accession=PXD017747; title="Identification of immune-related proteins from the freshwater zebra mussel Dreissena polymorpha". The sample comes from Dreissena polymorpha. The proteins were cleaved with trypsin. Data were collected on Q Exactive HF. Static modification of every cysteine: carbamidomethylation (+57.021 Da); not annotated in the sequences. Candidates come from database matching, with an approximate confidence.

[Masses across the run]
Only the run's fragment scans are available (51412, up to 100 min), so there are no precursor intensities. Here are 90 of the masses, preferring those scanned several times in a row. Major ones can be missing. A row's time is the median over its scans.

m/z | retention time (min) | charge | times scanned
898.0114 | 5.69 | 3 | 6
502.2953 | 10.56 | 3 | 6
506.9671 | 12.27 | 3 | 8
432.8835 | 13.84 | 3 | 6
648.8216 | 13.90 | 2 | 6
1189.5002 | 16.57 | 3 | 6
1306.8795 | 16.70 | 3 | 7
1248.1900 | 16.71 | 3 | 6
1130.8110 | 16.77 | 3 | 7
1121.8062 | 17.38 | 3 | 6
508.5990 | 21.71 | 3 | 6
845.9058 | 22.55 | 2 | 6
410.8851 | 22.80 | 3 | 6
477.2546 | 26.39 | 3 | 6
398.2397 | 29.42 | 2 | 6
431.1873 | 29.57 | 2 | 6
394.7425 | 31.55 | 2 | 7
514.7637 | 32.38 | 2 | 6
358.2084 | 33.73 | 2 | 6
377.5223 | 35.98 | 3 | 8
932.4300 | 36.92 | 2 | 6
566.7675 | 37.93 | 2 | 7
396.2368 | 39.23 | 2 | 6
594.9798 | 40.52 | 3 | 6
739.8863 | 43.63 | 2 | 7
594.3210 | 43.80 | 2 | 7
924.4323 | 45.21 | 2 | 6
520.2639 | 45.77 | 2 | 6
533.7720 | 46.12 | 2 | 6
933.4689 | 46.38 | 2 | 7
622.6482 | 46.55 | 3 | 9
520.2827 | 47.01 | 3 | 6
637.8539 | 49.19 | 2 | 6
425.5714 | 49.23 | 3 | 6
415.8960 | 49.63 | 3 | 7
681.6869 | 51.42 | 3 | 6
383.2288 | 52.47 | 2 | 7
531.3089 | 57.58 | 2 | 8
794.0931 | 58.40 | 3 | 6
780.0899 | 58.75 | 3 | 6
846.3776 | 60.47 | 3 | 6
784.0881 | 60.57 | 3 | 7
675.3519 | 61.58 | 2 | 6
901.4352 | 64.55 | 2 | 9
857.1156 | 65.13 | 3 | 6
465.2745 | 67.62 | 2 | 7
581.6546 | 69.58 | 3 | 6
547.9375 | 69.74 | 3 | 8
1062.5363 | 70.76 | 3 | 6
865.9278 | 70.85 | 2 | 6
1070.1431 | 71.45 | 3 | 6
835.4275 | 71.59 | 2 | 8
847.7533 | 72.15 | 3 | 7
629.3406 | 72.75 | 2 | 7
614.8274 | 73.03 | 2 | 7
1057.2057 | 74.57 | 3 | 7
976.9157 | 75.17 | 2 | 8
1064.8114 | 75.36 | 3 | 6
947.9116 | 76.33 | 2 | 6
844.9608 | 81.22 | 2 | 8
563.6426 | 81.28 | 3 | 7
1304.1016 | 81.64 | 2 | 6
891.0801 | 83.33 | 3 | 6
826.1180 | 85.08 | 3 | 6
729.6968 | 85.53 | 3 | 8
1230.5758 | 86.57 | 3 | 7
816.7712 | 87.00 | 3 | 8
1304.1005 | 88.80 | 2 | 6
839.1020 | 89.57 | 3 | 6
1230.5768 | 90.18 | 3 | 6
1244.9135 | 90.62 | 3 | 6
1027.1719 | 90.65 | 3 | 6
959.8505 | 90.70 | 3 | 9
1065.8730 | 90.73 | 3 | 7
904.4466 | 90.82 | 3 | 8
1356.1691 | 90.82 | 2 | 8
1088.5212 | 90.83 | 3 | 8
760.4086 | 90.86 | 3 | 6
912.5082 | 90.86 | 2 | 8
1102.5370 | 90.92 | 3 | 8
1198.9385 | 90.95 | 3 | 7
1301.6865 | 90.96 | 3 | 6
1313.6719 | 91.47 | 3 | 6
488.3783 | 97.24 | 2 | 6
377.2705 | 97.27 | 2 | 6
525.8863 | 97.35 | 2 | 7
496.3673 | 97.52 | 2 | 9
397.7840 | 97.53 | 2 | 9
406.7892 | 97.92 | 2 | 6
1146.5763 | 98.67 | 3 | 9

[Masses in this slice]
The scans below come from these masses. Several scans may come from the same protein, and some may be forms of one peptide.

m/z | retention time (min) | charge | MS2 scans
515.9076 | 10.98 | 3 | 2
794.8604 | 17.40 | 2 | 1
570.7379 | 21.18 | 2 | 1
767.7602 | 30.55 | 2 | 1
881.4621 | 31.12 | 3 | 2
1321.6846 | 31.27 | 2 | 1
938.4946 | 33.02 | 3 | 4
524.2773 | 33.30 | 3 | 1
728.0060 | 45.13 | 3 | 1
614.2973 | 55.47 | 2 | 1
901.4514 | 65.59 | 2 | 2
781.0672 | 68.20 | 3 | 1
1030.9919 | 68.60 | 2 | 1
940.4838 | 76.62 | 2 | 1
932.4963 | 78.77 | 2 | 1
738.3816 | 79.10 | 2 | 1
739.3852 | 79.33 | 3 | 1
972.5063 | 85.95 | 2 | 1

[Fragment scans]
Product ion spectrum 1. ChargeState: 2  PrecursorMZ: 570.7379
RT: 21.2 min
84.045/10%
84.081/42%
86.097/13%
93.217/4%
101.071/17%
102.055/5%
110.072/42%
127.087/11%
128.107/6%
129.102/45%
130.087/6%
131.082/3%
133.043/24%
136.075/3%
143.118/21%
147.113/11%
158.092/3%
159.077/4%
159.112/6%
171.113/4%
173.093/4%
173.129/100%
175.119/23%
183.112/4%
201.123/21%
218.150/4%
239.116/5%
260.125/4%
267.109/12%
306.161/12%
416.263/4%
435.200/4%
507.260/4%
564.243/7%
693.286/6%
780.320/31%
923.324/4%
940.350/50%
Peak annotations: y1 = 175.119; y2 = 306.161; y3 = 435.200; y4 = 564.243; y5 = 693.286; y6 = 780.320; y7 = 940.350; b2 = 201.123; y1-NH3 = 158.092; y7-NH3 = 923.324; b2-H2O = 183.112; a2 = 173.129; imm E-H2O = 84.045; imm E = 102.055; imm C(cam) = 133.043
Possible sequences:
  TVCSEEEMR, very high
Protein: Exocyst complex component Sec8 (DPMN_167707, A0A9D4F515)

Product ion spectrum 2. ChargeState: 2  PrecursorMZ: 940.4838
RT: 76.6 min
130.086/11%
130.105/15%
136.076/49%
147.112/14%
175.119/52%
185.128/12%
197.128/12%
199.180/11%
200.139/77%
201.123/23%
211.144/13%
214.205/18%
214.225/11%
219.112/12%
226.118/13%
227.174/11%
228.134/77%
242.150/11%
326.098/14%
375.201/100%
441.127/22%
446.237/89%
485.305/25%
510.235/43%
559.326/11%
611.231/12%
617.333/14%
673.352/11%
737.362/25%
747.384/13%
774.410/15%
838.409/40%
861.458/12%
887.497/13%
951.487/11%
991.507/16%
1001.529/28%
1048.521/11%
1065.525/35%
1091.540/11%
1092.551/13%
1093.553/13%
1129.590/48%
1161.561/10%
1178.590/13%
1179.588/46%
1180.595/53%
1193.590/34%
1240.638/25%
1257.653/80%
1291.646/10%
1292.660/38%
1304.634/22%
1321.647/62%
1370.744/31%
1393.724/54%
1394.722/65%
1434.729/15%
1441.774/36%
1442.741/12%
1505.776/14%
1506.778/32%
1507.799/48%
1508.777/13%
Peak annotations: y1 = 175.119; y4 = 510.235; y6 = 737.362; y7 = 838.409; y8 = 951.487; y9 = 1065.525; y10 = 1193.590; y11 = 1321.647; y12 = 1434.729; y13 = 1505.776; b2 = 228.134; b3 = 375.201; b4 = 446.237; b5 = 559.326; b11 = 1257.653; b12 = 1370.744; y7-CH4SO = 774.410; y8-CH4SO = 887.497; y9-CH4SO = 1001.529; y9-NH3 = 1048.521; y10-CH4SO = 1129.590; y11-NH3 = 1304.634; y13-CH4SO = 1441.774; b11-NH3 = 1240.638; a2 = 200.139; internal AI = 185.128; internal FA = 219.112; internal IQ = 242.150
Possible sequences:
  NLFAIQQNLTNITM[+15.9949]SR, high
Protein: Exocyst complex component Sec8 (DPMN_167707, A0A9D4F515)

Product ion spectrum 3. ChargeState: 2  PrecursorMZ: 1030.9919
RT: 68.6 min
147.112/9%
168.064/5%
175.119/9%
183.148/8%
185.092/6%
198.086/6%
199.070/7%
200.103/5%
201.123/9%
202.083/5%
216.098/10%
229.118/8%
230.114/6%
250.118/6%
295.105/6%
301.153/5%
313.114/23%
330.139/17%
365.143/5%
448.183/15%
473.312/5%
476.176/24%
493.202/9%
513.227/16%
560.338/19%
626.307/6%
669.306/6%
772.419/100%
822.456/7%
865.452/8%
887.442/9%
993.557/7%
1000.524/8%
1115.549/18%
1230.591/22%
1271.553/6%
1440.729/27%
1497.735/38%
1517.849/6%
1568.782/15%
Peak annotations: y1 = 147.112; y4 = 473.312; y5 = 560.338; y7 = 772.419; y8 = 887.442; y9 = 1000.524; y10 = 1115.549; y11 = 1230.591; y13 = 1440.729; y14 = 1497.735; y15 = 1568.782; b2 = 216.098; b3 = 330.139; b4 = 493.202; b2-H2O = 198.086; b2-NH3 = 199.070; b3-NH3 = 313.114; b4-NH3 = 476.176; b12-H2O = 1271.553; internal ID-CO = 201.123; internal SN = 202.083; internal ID = 229.118; internal SNY = 365.143; internal PDSNV = 513.227; internal PIDDLD = 669.306
Possible sequences:
  QSNYAGPIDDLDPDSNVLK, very high
Protein: Exocyst complex component Sec8 (DPMN_167707, A0A9D4F515)

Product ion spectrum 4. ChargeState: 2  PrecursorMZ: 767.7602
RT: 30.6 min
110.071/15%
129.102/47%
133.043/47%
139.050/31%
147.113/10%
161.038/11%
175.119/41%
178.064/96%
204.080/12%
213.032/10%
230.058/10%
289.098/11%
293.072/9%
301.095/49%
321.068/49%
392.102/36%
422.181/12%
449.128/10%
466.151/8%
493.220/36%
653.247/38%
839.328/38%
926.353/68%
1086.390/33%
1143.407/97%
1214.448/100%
Peak annotations: y1 = 175.119; y3 = 422.181; y4 = 493.220; y5 = 653.247; y6 = 839.328; y7 = 926.353; y8 = 1086.390; y9 = 1143.407; y10 = 1214.448; b2 = 321.068; b3 = 392.102; b4 = 449.128; a1 = 133.043; a2 = 293.072; internal CAG = 289.098
Possible sequences:
  CCAGCSWCACSR, very high
Protein: Phospholipid scramblase (DPMN_119271, A0A9D4JMK2)

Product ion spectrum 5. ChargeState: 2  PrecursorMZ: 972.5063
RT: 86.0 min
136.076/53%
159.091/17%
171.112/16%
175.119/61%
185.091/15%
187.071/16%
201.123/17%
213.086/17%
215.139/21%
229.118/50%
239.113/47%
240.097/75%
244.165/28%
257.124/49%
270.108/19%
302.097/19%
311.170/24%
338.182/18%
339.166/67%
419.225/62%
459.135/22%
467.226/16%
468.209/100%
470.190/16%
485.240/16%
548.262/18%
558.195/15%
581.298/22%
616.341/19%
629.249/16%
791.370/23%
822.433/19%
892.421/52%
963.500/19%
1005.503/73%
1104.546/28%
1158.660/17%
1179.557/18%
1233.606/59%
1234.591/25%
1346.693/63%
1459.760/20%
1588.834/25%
Peak annotations: y4 = 419.225; y5 = 548.262; y7 = 791.370; y8 = 892.421; y9 = 1005.503; y11 = 1233.606; y12 = 1346.693; y13 = 1459.760; y14 = 1588.834; b2 = 257.124; b4 = 485.240; b2-H2O = 239.113; b2-NH3 = 240.097; b3-H2O = 338.182; b3-NH3 = 339.166; b4-H2O = 467.226; b4-NH3 = 468.209; b5-NH3 = 581.298; b7-H2O = 822.433; precursor-H2O²⁺ = 963.500; internal VE-CO = 201.123; internal LT = 215.139; internal VE = 229.118; imm W = 159.091
Possible sequences:
  QQVELLEVLTGWESANK, very high
Protein: a variant or close relative of Phospholipid scramblase (DPMN_119271, A0A9D4JMK2)

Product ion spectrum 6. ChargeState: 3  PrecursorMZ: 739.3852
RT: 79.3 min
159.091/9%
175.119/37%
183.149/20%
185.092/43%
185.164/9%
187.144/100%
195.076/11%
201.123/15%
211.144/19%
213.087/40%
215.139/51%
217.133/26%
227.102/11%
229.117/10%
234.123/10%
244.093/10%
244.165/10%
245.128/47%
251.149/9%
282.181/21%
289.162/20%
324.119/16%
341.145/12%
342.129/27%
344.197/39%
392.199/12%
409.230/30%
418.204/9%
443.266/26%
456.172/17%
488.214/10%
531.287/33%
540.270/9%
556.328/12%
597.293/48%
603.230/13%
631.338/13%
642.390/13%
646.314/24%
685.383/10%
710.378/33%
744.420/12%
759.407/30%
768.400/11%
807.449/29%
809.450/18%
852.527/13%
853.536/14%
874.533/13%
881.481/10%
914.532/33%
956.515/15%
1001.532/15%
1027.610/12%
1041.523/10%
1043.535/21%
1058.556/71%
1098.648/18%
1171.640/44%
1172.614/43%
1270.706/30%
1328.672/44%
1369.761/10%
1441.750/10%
Peak annotations: y1 = 175.119; y2 = 289.162; y3 = 418.204; y4 = 531.287; y5 = 646.314; y6 = 759.407; y8 = 1001.532; y9 = 1058.556; y10 = 1171.640; y11 = 1270.706; y12 = 1369.761; y12²⁺ = 685.383; y14²⁺ = 807.449; b2 = 213.087; b3 = 342.129; b4 = 456.172; b5 = 603.230; y9-NH3 = 1041.523; b2-H2O = 195.076; b3-H2O = 324.119; a2 = 185.092; internal PEN = 341.145; internal PFV = 344.197; internal FPF = 392.199; internal PFVV = 443.266; internal PENF = 488.214
Possible sequences:
  DPENFPFVVIGNKIDLENR, very high
Protein: Ras-related protein Rab-7a (DPMN_118695, A0A9D4GKL0)

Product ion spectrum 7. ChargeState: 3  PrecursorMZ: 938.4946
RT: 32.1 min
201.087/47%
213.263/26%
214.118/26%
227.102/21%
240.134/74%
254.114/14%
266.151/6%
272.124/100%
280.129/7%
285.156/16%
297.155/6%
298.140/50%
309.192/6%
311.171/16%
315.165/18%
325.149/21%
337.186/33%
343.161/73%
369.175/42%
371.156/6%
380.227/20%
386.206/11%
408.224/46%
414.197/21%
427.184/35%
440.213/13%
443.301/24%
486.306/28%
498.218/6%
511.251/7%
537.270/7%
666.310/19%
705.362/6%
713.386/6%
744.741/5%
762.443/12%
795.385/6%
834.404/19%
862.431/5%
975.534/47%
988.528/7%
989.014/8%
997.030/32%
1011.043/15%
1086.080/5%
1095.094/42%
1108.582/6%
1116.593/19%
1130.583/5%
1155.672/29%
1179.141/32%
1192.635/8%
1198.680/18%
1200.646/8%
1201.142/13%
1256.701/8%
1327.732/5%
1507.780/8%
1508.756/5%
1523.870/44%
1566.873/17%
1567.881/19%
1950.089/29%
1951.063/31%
Peak annotations: no assignments
Possible sequences: unidentified

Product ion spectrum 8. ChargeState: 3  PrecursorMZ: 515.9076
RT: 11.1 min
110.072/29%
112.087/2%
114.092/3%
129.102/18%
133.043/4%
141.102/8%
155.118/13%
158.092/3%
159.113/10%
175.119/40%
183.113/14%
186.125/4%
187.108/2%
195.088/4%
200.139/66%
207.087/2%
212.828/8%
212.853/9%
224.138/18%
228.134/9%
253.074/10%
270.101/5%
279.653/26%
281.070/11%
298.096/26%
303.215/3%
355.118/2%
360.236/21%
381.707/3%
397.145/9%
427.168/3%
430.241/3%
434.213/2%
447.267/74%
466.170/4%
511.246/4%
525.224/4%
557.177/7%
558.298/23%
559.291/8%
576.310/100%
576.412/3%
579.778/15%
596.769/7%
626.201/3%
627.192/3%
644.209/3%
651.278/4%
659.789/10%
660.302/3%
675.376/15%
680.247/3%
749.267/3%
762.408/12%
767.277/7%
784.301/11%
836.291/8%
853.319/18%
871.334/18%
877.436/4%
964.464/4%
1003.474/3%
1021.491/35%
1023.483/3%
Peak annotations: y1 = 175.119; y2 = 303.215; y3 = 360.236; y4 = 447.267; y4²⁺ = 224.138; y5 = 576.310; y6 = 675.376; y7 = 762.408; y7²⁺ = 381.707; y8 = 877.436; y9 = 964.464; y10 = 1021.491; y10²⁺ = 511.246; y11²⁺ = 579.778; y12²⁺ = 659.789; b2 = 228.134; b4 = 525.224; b7 = 784.301; b8 = 871.334; y1-NH3 = 158.092; y4-NH3 = 430.241; y5-H2O = 558.298; y5-H2O²⁺ = 279.653; y10-H2O = 1003.474; b7-NH3 = 767.277; b8-H2O = 853.319; b8-H2O²⁺ = 427.168; a2 = 200.139; internal SV-CO = 159.113; internal GK = 186.125; internal SV = 187.108; internal HG = 195.088; internal CH-CO = 270.101; internal CH = 298.096; internal CHG = 355.118; internal HGSD = 397.145; imm H = 110.072; imm R-NH3 = 112.087; imm C(cam) = 133.043
Possible sequences:
  NICHGSDSVESGKR, very high
Protein: Nucleoside diphosphate kinase (DPMN_116739, A0A9D4KPC5)

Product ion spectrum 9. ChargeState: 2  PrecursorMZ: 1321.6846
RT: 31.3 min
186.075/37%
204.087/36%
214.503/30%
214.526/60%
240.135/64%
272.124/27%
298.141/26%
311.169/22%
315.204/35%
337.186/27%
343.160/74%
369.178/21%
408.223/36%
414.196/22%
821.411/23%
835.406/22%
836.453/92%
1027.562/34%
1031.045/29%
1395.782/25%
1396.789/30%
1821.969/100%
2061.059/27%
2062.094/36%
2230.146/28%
Peak annotations: y3 = 315.204; y9 = 1027.562; y13 = 1395.782; y17 = 1821.969; y20 = 2061.059; y20²⁺ = 1031.045; b3 = 272.124; b4 = 343.160; b5 = 414.196; b10 = 821.411; internal AAP = 240.135; internal PAE = 298.141; internal AAAP = 311.169; internal APAP = 337.186; internal APAE = 369.178; internal PAPAA = 408.223; y13 13C = 1396.789
Possible sequences:
  AEAAAPAPAAPAEEPVATPTKEEKPAK, high
Protein: Uncharacterized protein (DPMN_145072, A0A9D4J0V8)

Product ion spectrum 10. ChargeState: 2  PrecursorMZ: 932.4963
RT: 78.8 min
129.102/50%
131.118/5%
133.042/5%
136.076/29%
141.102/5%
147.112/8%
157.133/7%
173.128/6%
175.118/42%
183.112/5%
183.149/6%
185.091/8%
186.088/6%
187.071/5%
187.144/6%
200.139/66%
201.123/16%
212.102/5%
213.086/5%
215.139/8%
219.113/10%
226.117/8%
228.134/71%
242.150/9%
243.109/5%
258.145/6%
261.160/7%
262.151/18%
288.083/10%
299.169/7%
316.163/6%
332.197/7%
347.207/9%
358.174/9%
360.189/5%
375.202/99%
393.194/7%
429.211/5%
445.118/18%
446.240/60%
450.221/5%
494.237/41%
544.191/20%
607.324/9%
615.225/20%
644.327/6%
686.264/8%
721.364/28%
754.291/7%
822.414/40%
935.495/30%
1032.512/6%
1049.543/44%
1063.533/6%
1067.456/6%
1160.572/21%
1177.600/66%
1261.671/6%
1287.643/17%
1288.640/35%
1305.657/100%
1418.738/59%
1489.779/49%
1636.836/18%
Compared with scan 2, this peptide measures about 15.97 Da lighter. The peaks in common include that scan's b2, b3, b4 and y1. Moved by the same mass: that scan's y8 to 935.495, y9 to 1049.543, y10 to 1177.600, y11 to 1305.657, y12 to 1418.738.
Peak annotations: y1 = 175.118; y2 = 262.151; y3 = 393.194; y4 = 494.237; y5 = 607.324; y6 = 721.364; y7 = 822.414; y8 = 935.495; y9 = 1049.543; y10 = 1177.600; y11 = 1305.657; y12 = 1418.738; y13 = 1489.779; y14 = 1636.836; b2 = 228.134; b3 = 375.202; b4 = 446.240; y9-NH3 = 1032.512; y10-NH3 = 1160.572; y11-H2O = 1287.643; y11-NH3 = 1288.640; y11-H2O²⁺ = 644.327; b3-NH3 = 358.174; b4-NH3 = 429.211; a2 = 200.139; a3 = 347.207; internal LT-CO = 187.144; internal LT = 215.139; internal FA = 219.113; internal IQ = 242.150; internal QN = 243.109; internal LF = 261.160; internal LFA = 332.197
Possible sequences:
  NLFAIQQNLTNITMSR, high
Protein: Exocyst complex component Sec8 (DPMN_167707, A0A9D4F515)

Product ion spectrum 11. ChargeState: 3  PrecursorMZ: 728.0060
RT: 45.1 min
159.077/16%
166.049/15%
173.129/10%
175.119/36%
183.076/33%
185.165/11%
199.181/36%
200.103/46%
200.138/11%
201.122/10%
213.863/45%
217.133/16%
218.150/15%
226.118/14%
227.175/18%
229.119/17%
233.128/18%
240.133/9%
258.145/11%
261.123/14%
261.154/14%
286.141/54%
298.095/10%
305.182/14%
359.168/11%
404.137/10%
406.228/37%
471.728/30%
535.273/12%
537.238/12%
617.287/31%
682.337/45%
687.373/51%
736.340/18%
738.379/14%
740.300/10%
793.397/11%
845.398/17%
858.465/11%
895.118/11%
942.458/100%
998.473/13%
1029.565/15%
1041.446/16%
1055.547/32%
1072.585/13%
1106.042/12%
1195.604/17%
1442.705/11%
Peak annotations: y2 = 218.150; y3 = 305.182; y4 = 406.228; y5 = 535.273; y6 = 682.337; y7 = 845.398; y8 = 942.458; y8²⁺ = 471.728; y9 = 1055.547; y13 = 1442.705; b2 = 200.103; b6 = 740.300; y2-H2O = 200.138; y2-NH3 = 201.122; b2-NH3 = 183.076; internal GDI = 286.141; internal GWC = 404.137; internal PYFE = 537.238
Possible sequences:
  AQGWCHSKGDIPYFETSAK, very high
Protein: Ras-related protein Rab-7a (DPMN_118695, A0A9D4GKL0)

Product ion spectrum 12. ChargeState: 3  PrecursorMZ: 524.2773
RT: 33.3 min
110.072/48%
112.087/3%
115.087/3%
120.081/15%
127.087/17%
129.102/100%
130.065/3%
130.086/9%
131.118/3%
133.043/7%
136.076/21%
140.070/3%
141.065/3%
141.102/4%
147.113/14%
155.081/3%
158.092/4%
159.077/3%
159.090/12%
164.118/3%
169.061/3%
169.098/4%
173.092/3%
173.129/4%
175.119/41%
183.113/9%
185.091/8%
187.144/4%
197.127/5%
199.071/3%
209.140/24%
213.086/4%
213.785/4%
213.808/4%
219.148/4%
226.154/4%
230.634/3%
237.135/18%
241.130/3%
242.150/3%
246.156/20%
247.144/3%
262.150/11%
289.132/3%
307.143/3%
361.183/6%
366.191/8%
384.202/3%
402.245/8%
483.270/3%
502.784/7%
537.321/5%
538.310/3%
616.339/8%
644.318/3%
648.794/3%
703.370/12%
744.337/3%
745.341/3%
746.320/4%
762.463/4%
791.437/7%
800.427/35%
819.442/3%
Peak annotations: y1 = 175.119; y3 = 402.245; y5 = 616.339; y6 = 703.370; y7 = 800.427; b2 = 237.135; b3 = 384.202; b4 = 483.270; y1-NH3 = 158.092; b3-H2O = 366.191; a2 = 209.140; imm H = 110.072; imm R-NH3 = 112.087; imm F = 120.081; imm C(cam) = 133.043
Possible sequences:
  HVFVCKPSVDNIR, very high
Protein: Exocyst complex component Sec8 (DPMN_167707, A0A9D4F515)

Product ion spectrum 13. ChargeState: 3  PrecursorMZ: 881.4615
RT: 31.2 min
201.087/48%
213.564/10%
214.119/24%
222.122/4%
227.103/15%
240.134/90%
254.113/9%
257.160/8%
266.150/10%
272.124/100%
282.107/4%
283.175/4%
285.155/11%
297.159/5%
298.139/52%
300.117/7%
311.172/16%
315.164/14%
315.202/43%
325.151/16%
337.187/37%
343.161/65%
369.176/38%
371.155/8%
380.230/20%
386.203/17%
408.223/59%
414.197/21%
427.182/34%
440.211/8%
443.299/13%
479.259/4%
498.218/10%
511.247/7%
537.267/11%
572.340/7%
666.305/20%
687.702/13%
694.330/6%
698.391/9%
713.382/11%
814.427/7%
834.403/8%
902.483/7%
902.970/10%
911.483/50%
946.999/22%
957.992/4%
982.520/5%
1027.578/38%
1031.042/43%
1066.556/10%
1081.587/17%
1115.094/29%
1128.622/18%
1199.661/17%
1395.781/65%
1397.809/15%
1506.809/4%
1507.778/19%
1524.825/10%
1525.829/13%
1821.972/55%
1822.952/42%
The same neutral mass as scan 9, at another charge and at about the same time. The peaks in common include scan 9's b3, b4, b5, y3, y9, y13, y17 and y20²⁺.
Peak annotations: y3 = 315.202; y4 = 443.299; y5 = 572.340; y9 = 1027.578; y10 = 1128.622; y11 = 1199.661; y13 = 1395.781; y13²⁺ = 698.391; y14 = 1524.825; y17 = 1821.972; y17²⁺ = 911.483; y18²⁺ = 946.999; y19²⁺ = 982.520; y20²⁺ = 1031.042; y21²⁺ = 1066.556; y22²⁺ = 1115.094; b2 = 201.087; b3 = 272.124; b4 = 343.161; b5 = 414.197; b6 = 511.247; y14-H2O = 1506.809; y17-H2O²⁺ = 902.483; y17-NH3²⁺ = 902.970; b3-H2O = 254.113; b4-H2O = 325.151; a4 = 315.164; a5 = 386.203; internal AAA = 214.119; internal EP = 227.103; internal AAP = 240.134; internal PAP = 266.150; internal PAE = 298.139; internal AAAP = 311.172; internal APAP = 337.187; internal APAE = 369.176; internal PAPAA = 408.223; internal PAEE = 427.182; internal PAAPAE = 537.267; internal PTKEEK = 713.382; y14 13C = 1525.829
Possible sequences:
  AEAAAPAPAAPAEEPVATPTKEEKPAK, very high
Protein: Uncharacterized protein (DPMN_145072, A0A9D4J0V8)

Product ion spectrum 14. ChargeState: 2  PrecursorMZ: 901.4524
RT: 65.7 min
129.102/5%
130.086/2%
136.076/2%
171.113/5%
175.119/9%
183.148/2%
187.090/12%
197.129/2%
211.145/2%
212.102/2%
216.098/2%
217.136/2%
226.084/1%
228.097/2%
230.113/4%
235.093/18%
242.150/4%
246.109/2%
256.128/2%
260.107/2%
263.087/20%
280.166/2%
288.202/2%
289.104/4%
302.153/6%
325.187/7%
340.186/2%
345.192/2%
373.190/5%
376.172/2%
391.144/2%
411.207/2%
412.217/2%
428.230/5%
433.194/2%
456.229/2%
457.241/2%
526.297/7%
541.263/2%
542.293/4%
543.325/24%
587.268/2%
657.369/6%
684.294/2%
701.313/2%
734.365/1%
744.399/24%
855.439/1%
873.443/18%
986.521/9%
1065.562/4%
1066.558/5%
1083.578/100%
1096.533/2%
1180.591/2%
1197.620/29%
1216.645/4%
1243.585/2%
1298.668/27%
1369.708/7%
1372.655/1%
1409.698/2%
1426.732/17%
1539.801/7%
Peak annotations: y1 = 175.119; y2 = 288.202; y5 = 543.325; y6 = 657.369; y7 = 744.399; y8 = 873.443; y9 = 986.521; y10 = 1083.578; y10²⁺ = 542.293; y11 = 1197.620; y12 = 1298.668; y13 = 1369.708; y14 = 1426.732; y15 = 1539.801; b2 = 263.087; b3 = 376.172; b4 = 433.194; y5-NH3 = 526.297; y8-H2O = 855.439; y10-H2O = 1065.562; y10-NH3 = 1066.558; y11-NH3 = 1180.591; y14-NH3 = 1409.698; b6-H2O = 587.268; b7-H2O = 701.313; a2 = 235.093; internal LG = 171.113; internal PL-CO = 183.148; internal PL = 211.145; internal NP = 212.102; internal TN = 216.098; internal GAT = 230.113; internal LGA = 242.150; internal PGT = 256.128; internal MLG = 302.153; internal NPL = 325.187; internal PLE = 340.186; internal MLGA = 373.190; internal PLESN = 541.263
Possible sequences:
  MMLGATNPLESNPGTIR, very high
Protein: Nucleoside diphosphate kinase (DPMN_116739, A0A9D4KPC5)

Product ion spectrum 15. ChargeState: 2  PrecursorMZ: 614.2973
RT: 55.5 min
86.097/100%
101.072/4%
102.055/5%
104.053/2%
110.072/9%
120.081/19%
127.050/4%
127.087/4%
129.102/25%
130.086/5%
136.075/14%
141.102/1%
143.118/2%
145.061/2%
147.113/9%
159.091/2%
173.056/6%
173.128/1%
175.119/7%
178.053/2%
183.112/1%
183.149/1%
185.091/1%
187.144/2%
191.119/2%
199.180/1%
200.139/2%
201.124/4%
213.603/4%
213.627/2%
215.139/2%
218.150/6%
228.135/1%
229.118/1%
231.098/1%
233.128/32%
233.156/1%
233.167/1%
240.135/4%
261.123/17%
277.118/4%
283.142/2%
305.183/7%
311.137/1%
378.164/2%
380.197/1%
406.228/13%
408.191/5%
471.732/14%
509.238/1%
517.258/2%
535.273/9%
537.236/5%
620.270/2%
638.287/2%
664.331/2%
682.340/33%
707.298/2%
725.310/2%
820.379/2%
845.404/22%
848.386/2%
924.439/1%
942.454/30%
Compared with scan 11, the neutral mass is about 954.42 Da lighter. Shared peaks include that scan's y2, y3, y4, y5, y6, y7, y8 and y8²⁺.
Peak annotations: y1 = 147.113; y2 = 218.150; y3 = 305.183; y4 = 406.228; y5 = 535.273; y6 = 682.340; y7 = 845.404; y8 = 942.454; y8²⁺ = 471.732; b2 = 173.056; y1-H2O = 129.102; y1-NH3 = 130.086; y2-H2O = 200.139; y2-NH3 = 201.124; y5-H2O = 517.258; y6-H2O = 664.331; y8-H2O = 924.439; a2 = 145.061; internal DI = 229.118; internal ET = 231.098; internal PY-CO = 233.128; internal PY = 261.123; internal FE = 277.118; internal YF-CO = 283.142; internal YF = 311.137; internal FET = 378.164; internal PYF = 408.191; internal PYFE = 537.236; internal PYFET = 638.287; internal PYFETS = 725.310; imm L/I = 86.097; imm E = 102.055; imm F = 120.081; imm Y = 136.075
Possible sequences:
  GDIPYFETSAK, very high
Protein: Ras-related protein Rab-7a (DPMN_118695, A0A9D4GKL0)

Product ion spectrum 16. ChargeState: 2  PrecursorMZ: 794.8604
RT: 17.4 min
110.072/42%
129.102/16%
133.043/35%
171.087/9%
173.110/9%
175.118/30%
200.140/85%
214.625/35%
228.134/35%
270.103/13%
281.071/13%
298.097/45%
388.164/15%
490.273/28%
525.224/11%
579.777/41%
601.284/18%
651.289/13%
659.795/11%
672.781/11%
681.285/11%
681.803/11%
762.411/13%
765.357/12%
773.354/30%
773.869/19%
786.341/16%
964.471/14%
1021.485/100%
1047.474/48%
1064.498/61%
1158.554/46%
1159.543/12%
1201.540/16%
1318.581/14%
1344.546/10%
Peak annotations: no assignments
Possible sequences: unassigned

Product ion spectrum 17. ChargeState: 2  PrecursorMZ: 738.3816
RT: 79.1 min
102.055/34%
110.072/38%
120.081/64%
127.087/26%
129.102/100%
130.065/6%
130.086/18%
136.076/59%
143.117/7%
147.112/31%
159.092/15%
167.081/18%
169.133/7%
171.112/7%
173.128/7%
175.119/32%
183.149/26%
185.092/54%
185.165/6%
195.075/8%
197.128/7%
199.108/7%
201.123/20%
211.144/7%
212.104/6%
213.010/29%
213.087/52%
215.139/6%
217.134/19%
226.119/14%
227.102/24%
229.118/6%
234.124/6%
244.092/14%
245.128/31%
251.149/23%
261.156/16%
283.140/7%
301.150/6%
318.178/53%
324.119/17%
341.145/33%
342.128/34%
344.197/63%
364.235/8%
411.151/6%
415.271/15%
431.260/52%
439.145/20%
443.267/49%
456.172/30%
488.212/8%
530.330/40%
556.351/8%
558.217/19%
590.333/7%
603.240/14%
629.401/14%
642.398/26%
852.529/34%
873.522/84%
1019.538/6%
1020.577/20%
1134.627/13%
Against scan 6, the neutral mass is about 740.39 Da lighter. Recurring here: scan 6's b2, b3, b4 and b5. Shifted by that mass: scan 6's y9 to 318.178 (y3 here), y10 to 431.260 (y4 here), y11 to 530.330 (y5 here).
Peak annotations: y1 = 147.112; y2 = 261.156; y3 = 318.178; y4 = 431.260; y5 = 530.330; y6 = 629.401; y8 = 873.522; y9 = 1020.577; y10 = 1134.627; b2 = 213.087; b3 = 342.128; b4 = 456.172; b5 = 603.240; y1-H2O = 129.102; y1-NH3 = 130.086; y3-NH3 = 301.150; b2-H2O = 195.075; b3-H2O = 324.119; b4-NH3 = 439.145; a2 = 185.092; internal IG-CO = 143.117; internal IG = 171.112; internal PE-CO = 199.108; internal FP-CO = 217.134; internal PE = 227.102; internal EN = 244.092; internal FP = 245.128; internal PEN = 341.145; internal PFV = 344.197; internal PFVV = 443.267; internal PENF = 488.212; internal PFVVI = 556.351; imm E = 102.055; imm F = 120.081
Possible sequences:
  DPENFPFVVIGNK, very high
Protein: Ras-related protein Rab-7a (DPMN_118695, A0A9D4GKL0)

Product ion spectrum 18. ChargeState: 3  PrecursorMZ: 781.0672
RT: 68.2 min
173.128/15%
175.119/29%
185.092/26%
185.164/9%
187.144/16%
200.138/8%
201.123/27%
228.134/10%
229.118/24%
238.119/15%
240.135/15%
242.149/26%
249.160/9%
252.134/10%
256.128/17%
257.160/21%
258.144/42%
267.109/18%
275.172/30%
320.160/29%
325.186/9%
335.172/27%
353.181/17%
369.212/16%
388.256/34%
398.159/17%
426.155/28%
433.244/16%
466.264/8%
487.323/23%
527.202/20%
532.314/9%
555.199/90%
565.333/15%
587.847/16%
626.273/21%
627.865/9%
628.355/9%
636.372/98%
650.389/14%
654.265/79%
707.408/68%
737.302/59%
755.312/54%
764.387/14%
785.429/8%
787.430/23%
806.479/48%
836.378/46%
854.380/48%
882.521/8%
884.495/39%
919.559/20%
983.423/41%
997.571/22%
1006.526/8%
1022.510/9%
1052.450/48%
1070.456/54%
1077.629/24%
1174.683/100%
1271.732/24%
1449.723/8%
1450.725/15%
Peak annotations: y2 = 275.172; y3 = 388.256; y4 = 487.323; y5 = 650.389; y6 = 707.408; y7 = 806.479; y8 = 919.559; y10 = 1077.629; y11 = 1174.683; y11²⁺ = 587.847; y12 = 1271.732; y12²⁺ = 636.372; b4 = 426.155; b5 = 555.199; b6 = 654.265; b7 = 755.312; b8 = 854.380; b9 = 983.423; b10 = 1070.456; y2-H2O = 257.160; y2-NH3 = 258.144; y15-NH3²⁺ = 785.429; b7-H2O = 737.302; b8-H2O = 836.378; b10-H2O = 1052.450; a4 = 398.159; a5 = 527.202; a6 = 626.273; internal VT-CO = 173.128; internal SP = 185.092; internal VT = 201.123; internal EV = 229.118; internal PGT-H2O = 238.119; internal LQ = 242.149; internal PPG = 252.134; internal PGT = 256.128; internal HE = 267.109; internal VGY = 320.160; internal PPGT = 353.181; internal PGTL = 369.212; internal LVGY = 433.244; internal PPGTL = 466.264; internal PPGTLV = 565.333
Possible sequences:
  GCAHEVTVESPPGTLVGYVLQK, very high
Protein: Phospholipid scramblase (DPMN_119271, A0A9D4JMK2)

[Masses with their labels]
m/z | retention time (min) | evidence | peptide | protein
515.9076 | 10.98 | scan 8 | NICHGSDSVESGKR | Nucleoside diphosphate kinase (A0A9D4KPC5)
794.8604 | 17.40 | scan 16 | unlabelled | -
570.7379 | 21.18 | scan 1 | TVCSEEEMR | Exocyst complex component Sec8 (A0A9D4F515)
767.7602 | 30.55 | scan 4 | CCAGCSWCACSR | Phospholipid scramblase (A0A9D4JMK2)
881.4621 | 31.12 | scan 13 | AEAAAPAPAAPAEEPVATPTKEEKPAK | Uncharacterized protein (A0A9D4J0V8)
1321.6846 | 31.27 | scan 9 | AEAAAPAPAAPAEEPVATPTKEEKPAK | Uncharacterized protein (A0A9D4J0V8)
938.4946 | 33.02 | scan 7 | unlabelled | -
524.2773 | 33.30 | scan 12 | HVFVCKPSVDNIR | Exocyst complex component Sec8 (A0A9D4F515)
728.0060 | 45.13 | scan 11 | AQGWCHSKGDIPYFETSAK | Ras-related protein Rab-7a (A0A9D4GKL0)
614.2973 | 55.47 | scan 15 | GDIPYFETSAK | Ras-related protein Rab-7a (A0A9D4GKL0)
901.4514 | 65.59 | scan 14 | MMLGATNPLESNPGTIR | Nucleoside diphosphate kinase (A0A9D4KPC5)
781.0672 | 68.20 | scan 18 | GCAHEVTVESPPGTLVGYVLQK | Phospholipid scramblase (A0A9D4JMK2)
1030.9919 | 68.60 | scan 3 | QSNYAGPIDDLDPDSNVLK | Exocyst complex component Sec8 (A0A9D4F515)
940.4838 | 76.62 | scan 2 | NLFAIQQNLTNITM[+15.9949]SR | Exocyst complex component Sec8 (A0A9D4F515)
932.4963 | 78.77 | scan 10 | NLFAIQQNLTNITMSR | Exocyst complex component Sec8 (A0A9D4F515)
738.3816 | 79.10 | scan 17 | DPENFPFVVIGNK | Ras-related protein Rab-7a (A0A9D4GKL0)
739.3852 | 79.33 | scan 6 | DPENFPFVVIGNKIDLENR | Ras-related protein Rab-7a (A0A9D4GKL0)
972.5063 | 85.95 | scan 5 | QQVELLEVLTGWESANK | a variant or close relative of Phospholipid scramblase (A0A9D4JMK2)

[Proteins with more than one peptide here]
- Scans 1, 2, 3, 10 and 12: 4 peptides of Exocyst complex component Sec8 (DPMN_167707, A0A9D4F515). These scans cover residues 88-100, 279-287, 409-427 and 484-499 of its 574 residues.
- Scans 4, 5 and 18: 3 peptides of Phospholipid scramblase (DPMN_119271, A0A9D4JMK2) or of its close relatives.
- Scans 6, 11, 15 and 17: 4 peptides of Ras-related protein Rab-7a (DPMN_118695, A0A9D4GKL0). These scans cover residues 114-132 and 139-157 of its 205 residues.
- Scans 8 and 14: 2 peptides of Nucleoside diphosphate kinase (DPMN_116739, A0A9D4KPC5). These scans cover residues 91-107 and 117-130 of its 154 residues.